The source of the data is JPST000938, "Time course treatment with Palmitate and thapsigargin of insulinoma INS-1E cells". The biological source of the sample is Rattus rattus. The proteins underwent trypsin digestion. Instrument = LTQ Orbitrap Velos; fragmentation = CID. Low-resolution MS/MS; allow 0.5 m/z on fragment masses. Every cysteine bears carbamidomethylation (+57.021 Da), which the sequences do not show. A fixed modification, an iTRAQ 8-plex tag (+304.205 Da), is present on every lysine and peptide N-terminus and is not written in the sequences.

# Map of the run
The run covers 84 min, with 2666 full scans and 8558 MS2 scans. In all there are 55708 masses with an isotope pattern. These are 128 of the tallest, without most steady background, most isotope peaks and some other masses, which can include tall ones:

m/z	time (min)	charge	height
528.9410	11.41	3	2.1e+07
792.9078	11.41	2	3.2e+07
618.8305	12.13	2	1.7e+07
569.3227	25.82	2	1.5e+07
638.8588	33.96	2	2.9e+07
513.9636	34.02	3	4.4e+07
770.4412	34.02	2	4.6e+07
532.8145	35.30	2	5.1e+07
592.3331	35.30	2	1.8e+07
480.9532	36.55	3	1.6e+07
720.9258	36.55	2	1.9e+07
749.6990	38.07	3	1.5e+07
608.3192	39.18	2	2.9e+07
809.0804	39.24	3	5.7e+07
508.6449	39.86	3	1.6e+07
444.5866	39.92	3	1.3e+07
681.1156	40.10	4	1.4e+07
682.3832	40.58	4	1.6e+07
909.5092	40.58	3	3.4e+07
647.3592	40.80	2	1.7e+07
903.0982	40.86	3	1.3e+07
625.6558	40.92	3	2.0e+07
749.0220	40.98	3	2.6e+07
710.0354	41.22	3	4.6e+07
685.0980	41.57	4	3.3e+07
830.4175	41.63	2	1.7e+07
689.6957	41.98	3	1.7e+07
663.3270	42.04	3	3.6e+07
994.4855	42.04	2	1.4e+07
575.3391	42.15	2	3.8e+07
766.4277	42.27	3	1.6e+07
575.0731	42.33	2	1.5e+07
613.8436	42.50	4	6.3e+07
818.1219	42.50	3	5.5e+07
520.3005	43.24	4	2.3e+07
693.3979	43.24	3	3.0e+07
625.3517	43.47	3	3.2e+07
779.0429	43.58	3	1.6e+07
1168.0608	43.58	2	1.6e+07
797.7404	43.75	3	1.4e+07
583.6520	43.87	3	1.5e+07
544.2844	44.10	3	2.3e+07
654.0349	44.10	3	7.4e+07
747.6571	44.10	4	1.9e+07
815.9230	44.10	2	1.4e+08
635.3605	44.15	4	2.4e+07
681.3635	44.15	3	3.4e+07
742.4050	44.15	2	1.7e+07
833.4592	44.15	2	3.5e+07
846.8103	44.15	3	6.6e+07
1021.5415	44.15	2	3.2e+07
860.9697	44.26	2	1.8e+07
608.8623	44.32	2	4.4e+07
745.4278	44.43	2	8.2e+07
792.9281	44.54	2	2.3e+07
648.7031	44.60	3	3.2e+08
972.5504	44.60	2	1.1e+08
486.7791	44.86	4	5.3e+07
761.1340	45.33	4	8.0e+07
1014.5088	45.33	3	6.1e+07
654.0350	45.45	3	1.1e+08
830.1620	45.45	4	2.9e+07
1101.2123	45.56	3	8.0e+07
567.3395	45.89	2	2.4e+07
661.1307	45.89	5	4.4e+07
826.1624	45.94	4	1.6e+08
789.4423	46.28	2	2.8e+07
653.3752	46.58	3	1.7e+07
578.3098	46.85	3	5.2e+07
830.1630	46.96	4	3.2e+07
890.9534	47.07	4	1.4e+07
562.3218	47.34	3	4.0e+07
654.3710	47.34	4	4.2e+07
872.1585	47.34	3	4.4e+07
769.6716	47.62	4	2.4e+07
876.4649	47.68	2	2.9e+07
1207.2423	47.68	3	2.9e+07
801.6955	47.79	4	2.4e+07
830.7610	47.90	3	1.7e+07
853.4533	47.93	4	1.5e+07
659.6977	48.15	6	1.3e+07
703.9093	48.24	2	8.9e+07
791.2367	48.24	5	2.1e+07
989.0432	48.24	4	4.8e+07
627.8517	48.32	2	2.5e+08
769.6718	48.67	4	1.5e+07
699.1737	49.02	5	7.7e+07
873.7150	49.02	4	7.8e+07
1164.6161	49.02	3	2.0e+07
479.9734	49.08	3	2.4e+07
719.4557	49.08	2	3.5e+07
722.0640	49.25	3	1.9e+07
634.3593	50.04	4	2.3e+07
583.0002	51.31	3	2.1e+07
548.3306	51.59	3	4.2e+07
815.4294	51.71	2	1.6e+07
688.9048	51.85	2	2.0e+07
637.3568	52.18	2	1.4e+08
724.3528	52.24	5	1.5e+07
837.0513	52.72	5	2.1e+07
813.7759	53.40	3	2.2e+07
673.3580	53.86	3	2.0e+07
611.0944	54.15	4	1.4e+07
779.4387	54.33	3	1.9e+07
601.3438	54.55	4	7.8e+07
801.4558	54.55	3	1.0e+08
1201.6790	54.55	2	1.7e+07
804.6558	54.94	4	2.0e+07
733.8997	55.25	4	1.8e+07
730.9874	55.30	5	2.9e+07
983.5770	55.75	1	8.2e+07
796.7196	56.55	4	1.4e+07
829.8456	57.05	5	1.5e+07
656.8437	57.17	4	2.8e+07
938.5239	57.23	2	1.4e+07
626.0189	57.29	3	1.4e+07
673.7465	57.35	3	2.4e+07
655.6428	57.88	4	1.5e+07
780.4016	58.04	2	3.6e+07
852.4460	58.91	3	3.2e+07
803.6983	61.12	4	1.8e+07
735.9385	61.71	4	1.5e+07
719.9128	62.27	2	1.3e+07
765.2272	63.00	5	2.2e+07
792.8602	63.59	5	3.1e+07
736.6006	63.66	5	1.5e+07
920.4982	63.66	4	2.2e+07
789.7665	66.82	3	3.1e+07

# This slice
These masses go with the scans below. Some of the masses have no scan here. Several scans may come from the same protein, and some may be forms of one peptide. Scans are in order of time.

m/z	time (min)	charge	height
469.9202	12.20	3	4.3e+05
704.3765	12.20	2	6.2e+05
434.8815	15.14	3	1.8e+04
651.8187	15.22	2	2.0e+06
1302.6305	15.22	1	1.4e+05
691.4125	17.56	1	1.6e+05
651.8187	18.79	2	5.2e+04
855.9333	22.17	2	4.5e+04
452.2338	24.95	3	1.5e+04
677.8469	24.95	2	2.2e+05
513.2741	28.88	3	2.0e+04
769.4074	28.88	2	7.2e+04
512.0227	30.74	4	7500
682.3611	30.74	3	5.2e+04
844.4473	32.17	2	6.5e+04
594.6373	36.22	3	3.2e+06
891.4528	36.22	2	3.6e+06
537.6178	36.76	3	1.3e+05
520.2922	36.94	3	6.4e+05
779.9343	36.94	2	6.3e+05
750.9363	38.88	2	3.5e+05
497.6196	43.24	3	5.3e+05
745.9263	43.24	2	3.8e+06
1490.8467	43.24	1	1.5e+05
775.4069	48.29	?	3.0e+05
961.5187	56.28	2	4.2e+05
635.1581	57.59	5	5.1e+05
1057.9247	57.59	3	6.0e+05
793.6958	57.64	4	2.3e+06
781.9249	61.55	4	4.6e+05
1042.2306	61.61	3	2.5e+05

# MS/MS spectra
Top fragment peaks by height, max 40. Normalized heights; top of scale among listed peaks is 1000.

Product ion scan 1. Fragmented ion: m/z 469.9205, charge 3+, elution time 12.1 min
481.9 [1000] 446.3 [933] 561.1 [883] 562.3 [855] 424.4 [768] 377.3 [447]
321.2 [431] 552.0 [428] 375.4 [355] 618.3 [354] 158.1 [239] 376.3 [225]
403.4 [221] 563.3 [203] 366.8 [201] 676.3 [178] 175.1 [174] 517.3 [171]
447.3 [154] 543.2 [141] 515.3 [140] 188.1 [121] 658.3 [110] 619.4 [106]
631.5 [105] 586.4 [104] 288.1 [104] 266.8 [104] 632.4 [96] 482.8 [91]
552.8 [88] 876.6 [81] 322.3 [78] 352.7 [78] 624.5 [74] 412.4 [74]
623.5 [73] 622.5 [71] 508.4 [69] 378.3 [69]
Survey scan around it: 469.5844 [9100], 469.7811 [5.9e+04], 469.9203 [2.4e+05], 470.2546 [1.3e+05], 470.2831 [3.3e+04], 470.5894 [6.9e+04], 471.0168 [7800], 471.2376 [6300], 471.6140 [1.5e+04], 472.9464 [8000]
Peak labels: 175.1 = y1 +R; 288.1 = y2 +L; 375.4 = y3 +S; 188.1 = y3++; 446.3 = y4 +A; 676.3 = y6 +DD; 403.4 = y7++ +E; 876.6 = y8 +A; 266.8 = b2++ +AR; 366.8 = b4++ +AE; 424.4 = b5++ +D; 481.9 = b6++ +D; 158.1 = y1-NH3; 658.3 = y6-H2O; 515.3 = b2-NH3; 586.4 = b3-NH3; 552.0 = b8-H2O++; 561.1 = b8++ or y5; 447.3 = y4 13C
Interpretation: ARAEDDASLR (99%)

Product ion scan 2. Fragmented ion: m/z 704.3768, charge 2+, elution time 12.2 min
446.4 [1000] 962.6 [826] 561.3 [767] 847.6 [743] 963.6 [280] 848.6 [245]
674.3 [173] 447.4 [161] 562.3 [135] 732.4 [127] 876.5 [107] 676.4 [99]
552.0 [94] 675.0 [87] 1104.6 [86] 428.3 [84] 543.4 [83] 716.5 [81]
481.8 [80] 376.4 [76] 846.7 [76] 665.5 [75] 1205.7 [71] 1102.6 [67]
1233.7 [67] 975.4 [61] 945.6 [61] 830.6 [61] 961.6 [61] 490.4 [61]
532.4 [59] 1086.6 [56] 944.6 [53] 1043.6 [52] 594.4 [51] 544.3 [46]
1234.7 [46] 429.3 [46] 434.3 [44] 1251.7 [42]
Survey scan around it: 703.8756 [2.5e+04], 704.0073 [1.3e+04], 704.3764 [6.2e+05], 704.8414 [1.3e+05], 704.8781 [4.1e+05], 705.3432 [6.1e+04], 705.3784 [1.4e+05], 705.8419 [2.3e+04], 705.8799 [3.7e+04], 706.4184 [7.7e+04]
The same neutral mass as scan 1, at another charge and at about the same time. Shared peaks include scan 1's b6++, y4, y6 and y8.
Peak labels: 446.4 = y4; 561.3 = y5 +D; 676.4 = y6 +D; 876.5 = y8 +AE; 376.4 = b1 +A; 532.4 = b2 +R; 732.4 = b4 +AE; 847.6 = b5 +D; 962.6 = b6 +D; 481.8 = b6++; 1233.7 = b9 +ASL; 428.3 = y4-H2O; 543.4 = y5-H2O; 830.6 = b5-NH3; 944.6 = b6-H2O; 945.6 = b6-NH3; 1102.6 = b8-H2O; 1205.7 = a9; 447.4 = y4 13C; 562.3 = y5 13C; 848.6 = b5 13C; 963.6 = b6 13C; 1234.7 = b9 13C
Interpretation: ARAEDDASLR (99%)

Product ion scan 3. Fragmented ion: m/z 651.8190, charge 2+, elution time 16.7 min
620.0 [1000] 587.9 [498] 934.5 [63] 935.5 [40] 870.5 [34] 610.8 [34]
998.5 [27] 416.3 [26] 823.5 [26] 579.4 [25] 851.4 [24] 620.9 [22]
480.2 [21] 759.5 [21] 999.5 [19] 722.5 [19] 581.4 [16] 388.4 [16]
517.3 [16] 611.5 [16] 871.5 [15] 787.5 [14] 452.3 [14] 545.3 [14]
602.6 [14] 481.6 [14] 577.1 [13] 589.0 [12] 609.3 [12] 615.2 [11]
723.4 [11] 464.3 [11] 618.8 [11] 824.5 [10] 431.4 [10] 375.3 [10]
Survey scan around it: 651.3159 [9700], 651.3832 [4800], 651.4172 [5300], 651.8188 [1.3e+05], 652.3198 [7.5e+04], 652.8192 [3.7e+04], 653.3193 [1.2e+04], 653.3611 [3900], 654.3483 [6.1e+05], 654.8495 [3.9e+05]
Peak labels: 480.2 = y4; 851.4 = y7 +ELE; 823.5 = b4; 824.5 = b4 13C
Interpretation: M(ox)ELEAM(ox)SR (90%)

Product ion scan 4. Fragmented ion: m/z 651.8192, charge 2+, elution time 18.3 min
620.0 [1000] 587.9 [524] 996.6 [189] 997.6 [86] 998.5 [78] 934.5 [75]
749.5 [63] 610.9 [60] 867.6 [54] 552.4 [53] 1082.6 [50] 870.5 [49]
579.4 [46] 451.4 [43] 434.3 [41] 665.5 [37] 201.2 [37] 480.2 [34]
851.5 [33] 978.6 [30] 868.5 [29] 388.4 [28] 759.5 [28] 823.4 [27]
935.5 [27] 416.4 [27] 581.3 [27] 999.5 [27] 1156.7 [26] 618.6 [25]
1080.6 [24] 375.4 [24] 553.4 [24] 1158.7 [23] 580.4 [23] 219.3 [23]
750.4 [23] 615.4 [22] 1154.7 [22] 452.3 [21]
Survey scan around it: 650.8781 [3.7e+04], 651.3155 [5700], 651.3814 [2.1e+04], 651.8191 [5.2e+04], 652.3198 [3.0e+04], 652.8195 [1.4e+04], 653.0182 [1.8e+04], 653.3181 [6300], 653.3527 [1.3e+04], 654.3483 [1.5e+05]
The same precursor as scan 3, but 2 min later. Shared peaks include that scan's b4, y4 and y7.
Peak labels: 480.2 = y4; 851.5 = y7 +ELE; 581.3 = b2 +M(ox)E; 823.4 = b4 +LE
Interpretation: M(ox)ELEAM(ox)SR (90%)

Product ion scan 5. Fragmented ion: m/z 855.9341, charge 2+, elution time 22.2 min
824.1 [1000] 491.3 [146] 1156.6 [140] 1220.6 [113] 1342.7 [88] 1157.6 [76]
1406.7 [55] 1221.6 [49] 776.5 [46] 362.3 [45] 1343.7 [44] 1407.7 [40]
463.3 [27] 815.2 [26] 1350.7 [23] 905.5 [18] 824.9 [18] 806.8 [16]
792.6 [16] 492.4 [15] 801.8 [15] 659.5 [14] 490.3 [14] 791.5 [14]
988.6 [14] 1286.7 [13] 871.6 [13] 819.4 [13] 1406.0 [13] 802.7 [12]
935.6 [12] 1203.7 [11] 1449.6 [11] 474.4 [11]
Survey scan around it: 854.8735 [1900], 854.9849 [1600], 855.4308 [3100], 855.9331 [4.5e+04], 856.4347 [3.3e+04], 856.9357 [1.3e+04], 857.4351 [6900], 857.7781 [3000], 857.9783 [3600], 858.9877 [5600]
Peak labels: 474.4 = y4; 776.5 = y7 +SSQ; 1220.6 = y11; 362.3 = b1 +G; 491.3 = b2 +E; 1350.7 = b10; 463.3 = a2; 492.4 = b2 13C; 1221.6 = y11 13C
Interpretation: GEPAM(ox)ESSQIVSR (99%)

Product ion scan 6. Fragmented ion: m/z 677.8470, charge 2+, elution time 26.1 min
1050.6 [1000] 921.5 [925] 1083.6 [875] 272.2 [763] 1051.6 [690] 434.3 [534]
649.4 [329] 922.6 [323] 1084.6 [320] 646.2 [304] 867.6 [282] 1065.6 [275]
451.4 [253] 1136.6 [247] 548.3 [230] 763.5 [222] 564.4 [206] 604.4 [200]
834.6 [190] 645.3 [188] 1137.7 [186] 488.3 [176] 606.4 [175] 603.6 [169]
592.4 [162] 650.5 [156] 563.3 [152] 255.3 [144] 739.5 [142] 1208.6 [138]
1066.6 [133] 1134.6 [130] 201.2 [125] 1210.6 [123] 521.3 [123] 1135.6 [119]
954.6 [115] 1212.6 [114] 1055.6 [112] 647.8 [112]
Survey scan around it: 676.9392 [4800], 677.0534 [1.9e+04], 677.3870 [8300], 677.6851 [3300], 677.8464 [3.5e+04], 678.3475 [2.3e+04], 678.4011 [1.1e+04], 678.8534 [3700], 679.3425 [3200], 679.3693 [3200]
Peak labels: 272.2 = y2 +PR; 488.3 = y4 +SE; 763.5 = y6 +FQ; 834.6 = y7 +A; 921.5 = y8 +S; 434.3 = b1 +E; 521.3 = b2 +S; 592.4 = b3 +A; 739.5 = b4 +F; 867.6 = b5 +Q; 954.6 = b6 +S; 1083.6 = b7 +E; 255.3 = y2-NH3; 1065.6 = b7-H2O; 564.4 = a3; 1055.6 = a7; 922.6 = y8 13C; 1066.6 = b7-H2O 13C; 1084.6 = b7 13C
Interpretation: ESAFQSEPR (99%)

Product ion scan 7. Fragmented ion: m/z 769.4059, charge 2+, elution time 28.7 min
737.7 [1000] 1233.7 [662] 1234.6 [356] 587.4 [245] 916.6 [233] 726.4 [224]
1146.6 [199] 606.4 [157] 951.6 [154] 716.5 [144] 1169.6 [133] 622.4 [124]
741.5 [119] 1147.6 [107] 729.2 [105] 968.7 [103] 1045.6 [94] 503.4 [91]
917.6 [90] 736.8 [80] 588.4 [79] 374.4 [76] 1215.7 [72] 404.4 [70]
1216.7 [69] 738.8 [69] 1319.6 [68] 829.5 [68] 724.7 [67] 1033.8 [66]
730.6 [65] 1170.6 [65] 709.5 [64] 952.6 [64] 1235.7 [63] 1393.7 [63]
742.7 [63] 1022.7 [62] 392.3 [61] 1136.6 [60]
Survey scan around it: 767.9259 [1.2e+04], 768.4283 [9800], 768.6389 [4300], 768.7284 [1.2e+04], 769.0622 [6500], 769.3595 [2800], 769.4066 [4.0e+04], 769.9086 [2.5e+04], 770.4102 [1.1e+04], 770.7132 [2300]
Peak labels: 587.4 = y5; 716.5 = y6 +Q(deam); 829.5 = y7 +L; 916.6 = y8 +S; 1045.6 = y9 +E; 1146.6 = y10 +T; 392.3 = b1 +S; 622.4 = b3 +TE; 709.5 = b4 +S; 951.6 = b6 +LQ(deam); 1022.7 = b7 +A; 1136.6 = b8 +N; 1235.7 = b9 +V; 588.4 = y5 13C; 917.6 = y8 13C; 952.6 = b6 13C; 1147.6 = y10 13C
Interpretation: STESLQ(deam)ANVQR (98%)

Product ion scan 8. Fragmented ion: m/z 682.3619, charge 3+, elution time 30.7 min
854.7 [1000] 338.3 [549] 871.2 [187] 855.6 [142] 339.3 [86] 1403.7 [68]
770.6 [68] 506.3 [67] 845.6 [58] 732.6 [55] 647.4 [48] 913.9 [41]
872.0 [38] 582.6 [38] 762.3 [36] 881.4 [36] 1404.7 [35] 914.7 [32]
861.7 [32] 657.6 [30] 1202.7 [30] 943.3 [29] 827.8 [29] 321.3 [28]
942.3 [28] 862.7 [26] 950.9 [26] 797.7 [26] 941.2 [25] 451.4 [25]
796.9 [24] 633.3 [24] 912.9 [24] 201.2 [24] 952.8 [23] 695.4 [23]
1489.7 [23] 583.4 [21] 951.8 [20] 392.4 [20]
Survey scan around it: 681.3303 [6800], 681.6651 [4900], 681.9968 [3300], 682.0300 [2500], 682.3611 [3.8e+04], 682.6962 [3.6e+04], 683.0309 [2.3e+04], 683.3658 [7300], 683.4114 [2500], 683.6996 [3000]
Peak labels: 338.3 = y2 +YR; 695.4 = y5 +IED; 881.4 = y7 +GE; 657.6 = y8++ +K; 770.6 = y10++ +PE; 827.8 = y11++ +N; 392.4 = b1 +S; 506.3 = b2 +N; 854.7 = b10++; 321.3 = y2-NH3; 845.6 = b10-H2O++
Interpretation: SNPEKGEIEDYR (99%)

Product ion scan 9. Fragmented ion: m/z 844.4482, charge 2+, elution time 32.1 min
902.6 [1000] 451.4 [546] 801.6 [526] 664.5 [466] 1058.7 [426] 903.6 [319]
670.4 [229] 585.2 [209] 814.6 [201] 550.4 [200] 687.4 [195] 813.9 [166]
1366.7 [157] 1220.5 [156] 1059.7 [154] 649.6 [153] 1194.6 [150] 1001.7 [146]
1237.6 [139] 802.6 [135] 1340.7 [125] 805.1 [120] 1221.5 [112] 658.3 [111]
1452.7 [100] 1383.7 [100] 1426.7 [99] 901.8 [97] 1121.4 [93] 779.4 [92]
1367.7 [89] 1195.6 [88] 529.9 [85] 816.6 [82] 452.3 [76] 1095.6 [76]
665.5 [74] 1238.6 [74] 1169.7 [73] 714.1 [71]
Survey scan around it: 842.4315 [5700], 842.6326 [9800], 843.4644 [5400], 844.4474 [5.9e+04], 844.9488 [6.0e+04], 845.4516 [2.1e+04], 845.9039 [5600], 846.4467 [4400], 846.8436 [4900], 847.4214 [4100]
Peak labels: none made
Interpretation: unidentified

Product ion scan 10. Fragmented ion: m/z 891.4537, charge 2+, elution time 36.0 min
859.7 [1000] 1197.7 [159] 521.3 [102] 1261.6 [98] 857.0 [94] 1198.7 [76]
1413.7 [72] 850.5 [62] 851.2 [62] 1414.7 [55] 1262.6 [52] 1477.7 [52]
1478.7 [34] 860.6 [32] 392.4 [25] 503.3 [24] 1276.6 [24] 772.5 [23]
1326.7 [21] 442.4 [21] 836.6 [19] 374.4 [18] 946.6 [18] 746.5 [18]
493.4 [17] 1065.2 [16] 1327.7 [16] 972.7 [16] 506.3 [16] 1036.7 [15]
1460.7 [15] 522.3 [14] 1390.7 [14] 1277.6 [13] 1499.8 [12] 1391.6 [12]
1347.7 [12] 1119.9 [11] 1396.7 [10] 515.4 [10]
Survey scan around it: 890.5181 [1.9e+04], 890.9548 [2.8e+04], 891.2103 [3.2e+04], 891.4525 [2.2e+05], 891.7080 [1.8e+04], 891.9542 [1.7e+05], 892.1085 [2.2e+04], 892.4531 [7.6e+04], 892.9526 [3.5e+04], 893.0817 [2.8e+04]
Peak labels: 506.3 = y4; 1261.6 = y11; 392.4 = b1 +S; 521.3 = b2 +E; 946.6 = b6; 1276.6 = b9 +SNE; 503.3 = b2-H2O; 522.3 = b2 13C; 1262.6 = y11 13C; 1277.6 = b9 13C
Interpretation: SEPQSLSNEALM(ox)R (90%)

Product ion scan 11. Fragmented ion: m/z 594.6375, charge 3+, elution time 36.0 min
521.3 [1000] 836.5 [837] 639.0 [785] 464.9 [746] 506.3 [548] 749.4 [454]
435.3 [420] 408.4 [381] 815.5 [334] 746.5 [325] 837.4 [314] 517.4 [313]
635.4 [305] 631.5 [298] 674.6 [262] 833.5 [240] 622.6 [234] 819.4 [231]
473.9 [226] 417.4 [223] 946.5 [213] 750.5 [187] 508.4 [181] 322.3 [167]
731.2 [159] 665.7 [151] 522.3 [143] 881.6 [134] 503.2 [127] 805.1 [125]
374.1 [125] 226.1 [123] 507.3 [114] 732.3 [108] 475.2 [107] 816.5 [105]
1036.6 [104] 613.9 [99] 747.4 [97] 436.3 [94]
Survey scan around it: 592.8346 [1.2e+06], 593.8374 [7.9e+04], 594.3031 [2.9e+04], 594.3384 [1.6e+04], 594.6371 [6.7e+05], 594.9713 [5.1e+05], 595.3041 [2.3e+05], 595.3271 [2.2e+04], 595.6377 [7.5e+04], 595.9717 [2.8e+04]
The same neutral mass as scan 10, in a different charge state and at about the same time. Shared peaks include that scan's b2, b6 and y4.
Peak labels: 322.3 = y2 +M(ox)R; 435.3 = y3 +L; 506.3 = y4 +A; 635.4 = y5 +E; 749.4 = y6 +N; 836.5 = y7 +S; 1036.6 = y9 +SL; 631.5 = y11++ +PQ; 521.3 = b2 +SE; 746.5 = b4 +PQ; 833.5 = b5 +S; 946.5 = b6 +L; 473.9 = b6++; 517.4 = b7++ +S; 639.0 = b9++ +NE; 674.6 = b10++ +A; 731.2 = b11++ +L; 819.4 = y7-NH3; 622.6 = y11-H2O++; 815.5 = b5-H2O; 464.9 = b6-H2O++; 508.4 = b7-H2O++; 417.4 = b5++ or y3-H2O; 436.3 = y3 13C; 507.3 = y4 13C; 522.3 = b2 13C; 747.4 = b4 13C; 750.5 = y6 13C; 837.4 = y7 13C
Interpretation: SEPQSLSNEALM(ox)R (99%)

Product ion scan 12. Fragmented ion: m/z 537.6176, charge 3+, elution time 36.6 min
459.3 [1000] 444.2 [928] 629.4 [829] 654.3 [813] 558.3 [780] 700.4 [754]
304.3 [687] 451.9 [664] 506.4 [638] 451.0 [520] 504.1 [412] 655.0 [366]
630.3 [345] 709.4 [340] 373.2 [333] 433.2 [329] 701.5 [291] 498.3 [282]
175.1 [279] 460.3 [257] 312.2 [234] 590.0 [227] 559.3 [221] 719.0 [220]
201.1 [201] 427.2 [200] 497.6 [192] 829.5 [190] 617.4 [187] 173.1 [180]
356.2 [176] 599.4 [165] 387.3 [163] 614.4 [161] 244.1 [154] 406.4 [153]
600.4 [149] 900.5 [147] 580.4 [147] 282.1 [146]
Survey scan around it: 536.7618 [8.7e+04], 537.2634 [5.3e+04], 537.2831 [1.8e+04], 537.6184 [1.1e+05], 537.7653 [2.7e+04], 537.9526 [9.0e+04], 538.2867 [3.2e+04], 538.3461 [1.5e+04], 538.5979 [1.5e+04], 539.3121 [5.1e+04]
Peak labels: 175.1 = y1 +R; 304.3 = y2 +E; 504.1 = y4 +AE; 617.4 = y5 +L; 387.3 = y6++ +R; 451.9 = y7++ +E; 580.4 = b2 +QF; 709.4 = b3 +E; 497.6 = b5++ +ER; 654.3 = b8++ +LAE; 719.0 = b9++ +E; 433.2 = y3 or b1; 590.0 = y9++ or b7++
Interpretation: QFEERLAEER (99%)

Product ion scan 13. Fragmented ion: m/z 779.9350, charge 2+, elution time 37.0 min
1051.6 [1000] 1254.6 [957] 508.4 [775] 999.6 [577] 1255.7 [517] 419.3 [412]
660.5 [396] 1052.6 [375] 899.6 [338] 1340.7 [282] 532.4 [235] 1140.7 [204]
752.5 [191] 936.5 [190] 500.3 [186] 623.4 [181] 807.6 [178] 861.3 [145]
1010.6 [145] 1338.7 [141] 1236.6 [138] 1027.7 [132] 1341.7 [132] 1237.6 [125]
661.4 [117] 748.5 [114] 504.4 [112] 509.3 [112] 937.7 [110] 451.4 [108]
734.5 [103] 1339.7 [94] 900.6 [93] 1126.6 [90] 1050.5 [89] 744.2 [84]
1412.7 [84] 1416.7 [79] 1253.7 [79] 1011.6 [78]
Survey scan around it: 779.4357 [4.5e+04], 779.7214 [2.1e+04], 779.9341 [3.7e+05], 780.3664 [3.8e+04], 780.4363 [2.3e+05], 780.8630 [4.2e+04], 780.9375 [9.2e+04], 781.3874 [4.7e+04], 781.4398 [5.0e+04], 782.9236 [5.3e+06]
Peak labels: 451.4 = y1 +K; 508.4 = y2 +G; 623.4 = y3 +D; 752.5 = y4 +E; 899.6 = y5 +F; 1027.7 = y6 +Q; 1140.7 = y7 +L; 419.3 = b1 +N; 532.4 = b2 +L; 660.5 = b3 +Q; 807.6 = b4 +F; 936.5 = b5 +E; 1051.6 = b6 +D; 734.5 = y4-H2O; 1010.6 = y6-NH3; 504.4 = a2; 509.3 = y2 13C; 661.4 = b3 13C; 900.6 = y5 13C; 937.7 = b5 13C; 1011.6 = y6-NH3 13C; 1052.6 = b6 13C
Interpretation: NLQFEDGK (99%)

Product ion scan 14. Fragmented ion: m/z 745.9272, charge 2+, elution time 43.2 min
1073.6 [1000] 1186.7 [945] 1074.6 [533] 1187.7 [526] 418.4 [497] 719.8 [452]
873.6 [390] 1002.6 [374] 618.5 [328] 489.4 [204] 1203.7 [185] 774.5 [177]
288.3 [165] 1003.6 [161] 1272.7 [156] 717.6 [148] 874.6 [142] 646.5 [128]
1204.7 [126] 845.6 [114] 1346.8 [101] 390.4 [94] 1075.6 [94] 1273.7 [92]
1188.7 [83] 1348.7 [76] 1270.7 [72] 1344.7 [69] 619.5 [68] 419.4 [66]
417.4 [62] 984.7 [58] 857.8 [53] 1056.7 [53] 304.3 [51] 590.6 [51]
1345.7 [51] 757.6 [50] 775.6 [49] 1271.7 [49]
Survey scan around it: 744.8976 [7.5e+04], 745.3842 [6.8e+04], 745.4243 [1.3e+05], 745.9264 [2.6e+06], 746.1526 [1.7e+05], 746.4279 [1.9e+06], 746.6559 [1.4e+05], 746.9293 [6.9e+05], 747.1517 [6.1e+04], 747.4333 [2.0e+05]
Peak labels: 288.3 = y2 +LR; 417.4 = y3 +E; 646.5 = y5 +TQ; 774.5 = y6 +Q; 873.6 = y7 +V; 1002.6 = y8 +E; 1073.6 = y9 +A; 418.4 = b1 +L; 489.4 = b2 +A; 618.5 = b3 +E; 717.6 = b4 +V; 845.6 = b5 +Q; 1203.7 = b8 +TQE; 757.6 = y6-NH3; 984.7 = y8-H2O; 1186.7 = b8-NH3; 390.4 = a1; 590.6 = a3; 419.4 = b1 13C; 619.5 = b3 13C; 775.6 = y6 13C; 874.6 = y7 13C; 1003.6 = y8 13C; 1187.7 = b8-NH3 13C; 1204.7 = b8 13C
Interpretation: LAEVQTQELR (99%)

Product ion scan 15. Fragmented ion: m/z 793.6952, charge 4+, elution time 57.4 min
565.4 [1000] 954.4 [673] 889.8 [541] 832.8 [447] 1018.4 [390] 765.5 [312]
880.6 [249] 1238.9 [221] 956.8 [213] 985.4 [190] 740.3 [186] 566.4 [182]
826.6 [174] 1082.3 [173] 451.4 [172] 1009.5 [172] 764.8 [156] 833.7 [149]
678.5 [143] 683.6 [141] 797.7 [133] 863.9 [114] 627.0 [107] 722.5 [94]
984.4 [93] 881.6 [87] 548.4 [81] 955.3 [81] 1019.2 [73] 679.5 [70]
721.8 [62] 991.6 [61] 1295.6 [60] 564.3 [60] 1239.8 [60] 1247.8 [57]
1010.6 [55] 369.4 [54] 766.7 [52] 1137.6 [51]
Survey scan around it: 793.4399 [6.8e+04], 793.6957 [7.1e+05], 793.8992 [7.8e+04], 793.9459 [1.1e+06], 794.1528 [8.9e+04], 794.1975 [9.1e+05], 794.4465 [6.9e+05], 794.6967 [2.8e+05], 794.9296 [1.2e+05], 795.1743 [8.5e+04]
Peak labels: 451.4 = y1 +K; 565.4 = y2 +N; 678.5 = y3 +I; 765.5 = y4 +S; 880.6 = y5 +D; 1009.5 = y6 +E; 1137.6 = y7 +Q; 369.4 = b1++ +K; 627.0 = b6++; 683.6 = b7++ +I; 740.3 = b8++ +L; 797.7 = b9++ +D; 832.8 = b10++ +A; 889.8 = b11++ +L; 954.4 = b12++ +E; 1018.4 = b13++ +Q; 1082.3 = b14++ +Q; 548.4 = y2-NH3; 991.6 = y6-H2O; 1238.9 = b17-H2O++; 566.4 = y2 13C; 679.5 = y3 13C; 766.7 = y4 13C; 881.6 = y5 13C; 1010.6 = y6 13C
Interpretation: KTPM(ox)GIILDALEQQEDSINK (99%)

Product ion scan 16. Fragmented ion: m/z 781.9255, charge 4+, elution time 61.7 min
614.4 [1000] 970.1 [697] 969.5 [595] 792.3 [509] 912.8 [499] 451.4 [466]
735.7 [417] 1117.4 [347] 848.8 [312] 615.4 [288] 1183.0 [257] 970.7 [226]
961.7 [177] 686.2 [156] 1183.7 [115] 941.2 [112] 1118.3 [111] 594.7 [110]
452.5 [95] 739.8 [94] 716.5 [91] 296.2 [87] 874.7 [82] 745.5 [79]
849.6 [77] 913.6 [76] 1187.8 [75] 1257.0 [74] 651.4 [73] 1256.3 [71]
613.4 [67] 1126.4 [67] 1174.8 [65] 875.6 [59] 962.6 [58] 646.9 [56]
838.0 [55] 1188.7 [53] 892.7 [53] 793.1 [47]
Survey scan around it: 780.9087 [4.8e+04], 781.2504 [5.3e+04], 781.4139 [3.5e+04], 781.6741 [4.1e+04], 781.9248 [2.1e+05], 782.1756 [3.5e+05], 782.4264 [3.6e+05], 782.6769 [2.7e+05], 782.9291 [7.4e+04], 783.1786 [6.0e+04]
Peak labels: 451.4 = y1 +K; 614.4 = y2 +Y; 874.7 = y4 +LF; 961.7 = y5 +S; 1187.8 = y7 +PE; 594.7 = y7++; 651.4 = y8++ +N; 686.2 = b8++; 735.7 = b9++ +V; 792.3 = b10++ +L; 848.8 = b11++ +L; 912.8 = b12++ +Q; 969.5 = b13++ +N; 1126.4 = b16++ +PES; 1183.0 = b17++ +L; 1256.3 = b18++ +F; 1117.4 = b16-H2O++; 452.5 = y1 13C; 615.4 = y2 13C; 875.6 = y4 13C; 962.6 = y5 13C; 1188.7 = y7 13C
Interpretation: LREYDEPYVLLQNPESLFYK (99%)

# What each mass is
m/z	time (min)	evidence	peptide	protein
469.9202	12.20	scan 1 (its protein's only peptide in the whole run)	ARAEDDASLR	Dut (rests on one peptide)
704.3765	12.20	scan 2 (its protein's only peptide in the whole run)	ARAEDDASLR	Dut (rests on one peptide)
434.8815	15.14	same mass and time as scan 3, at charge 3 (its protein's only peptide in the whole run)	M(ox)ELEAM(ox)SR	Tmem258 (rests on one peptide)
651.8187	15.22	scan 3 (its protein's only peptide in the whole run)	M(ox)ELEAM(ox)SR	Tmem258 (rests on one peptide)
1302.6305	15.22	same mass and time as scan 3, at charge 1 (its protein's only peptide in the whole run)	M(ox)ELEAM(ox)SR	Tmem258 (rests on one peptide)
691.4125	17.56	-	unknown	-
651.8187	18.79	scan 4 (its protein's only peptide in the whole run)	M(ox)ELEAM(ox)SR	Tmem258 (rests on one peptide)
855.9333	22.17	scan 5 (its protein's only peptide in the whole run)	GEPAM(ox)ESSQIVSR	Pcm1 (rests on one peptide)
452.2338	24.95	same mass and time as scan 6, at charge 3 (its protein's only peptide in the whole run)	ESAFQSEPR	Ubr4 (rests on one peptide)
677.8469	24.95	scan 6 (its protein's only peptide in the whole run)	ESAFQSEPR	Ubr4 (rests on one peptide)
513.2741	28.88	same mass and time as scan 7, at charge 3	STESLQ(deam)ANVQR	Rpl13
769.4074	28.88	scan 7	STESLQ(deam)ANVQR	Rpl13
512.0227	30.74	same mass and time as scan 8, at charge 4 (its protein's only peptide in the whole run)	SNPEKGEIEDYR	Pnpt1 (rests on one peptide)
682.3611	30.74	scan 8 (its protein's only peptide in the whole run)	SNPEKGEIEDYR	Pnpt1 (rests on one peptide)
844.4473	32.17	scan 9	unknown	-
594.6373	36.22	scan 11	SEPQSLSNEALM(ox)R	Diablol1
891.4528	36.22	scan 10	SEPQSLSNEALM(ox)R	Diablol1
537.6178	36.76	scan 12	QFEERLAEER	Eif3a
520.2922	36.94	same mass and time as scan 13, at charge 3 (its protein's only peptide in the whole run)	NLQFEDGK	Aldh1l2 (rests on one peptide)
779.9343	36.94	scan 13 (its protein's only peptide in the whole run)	NLQFEDGK	Aldh1l2 (rests on one peptide)
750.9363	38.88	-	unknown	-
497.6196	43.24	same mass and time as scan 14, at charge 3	LAEVQTQELR	Diablol1
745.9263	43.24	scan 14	LAEVQTQELR	Diablol1
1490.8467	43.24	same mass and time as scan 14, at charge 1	LAEVQTQELR	Diablol1
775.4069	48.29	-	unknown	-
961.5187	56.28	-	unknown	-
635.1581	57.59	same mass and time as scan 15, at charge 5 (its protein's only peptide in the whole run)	KTPM(ox)GIILDALEQQEDSINK	Arl6ip5 (rests on one peptide)
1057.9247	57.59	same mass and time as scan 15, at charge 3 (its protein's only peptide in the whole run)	KTPM(ox)GIILDALEQQEDSINK	Arl6ip5 (rests on one peptide)
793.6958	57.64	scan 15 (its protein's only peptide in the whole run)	KTPM(ox)GIILDALEQQEDSINK	Arl6ip5 (rests on one peptide)
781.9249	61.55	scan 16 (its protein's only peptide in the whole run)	LREYDEPYVLLQNPESLFYK	Abcc4 (rests on one peptide)
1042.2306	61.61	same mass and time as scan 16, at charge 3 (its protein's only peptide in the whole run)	LREYDEPYVLLQNPESLFYK	Abcc4 (rests on one peptide)

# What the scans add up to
- Scans 10, 11 and 14: 2 peptides of Diablo IAP-binding mitochondrial protein (Diablol1, D4A7Z5, Rattus norvegicus). These scans cover residues 78-90 and 223-232 of its 253 residues.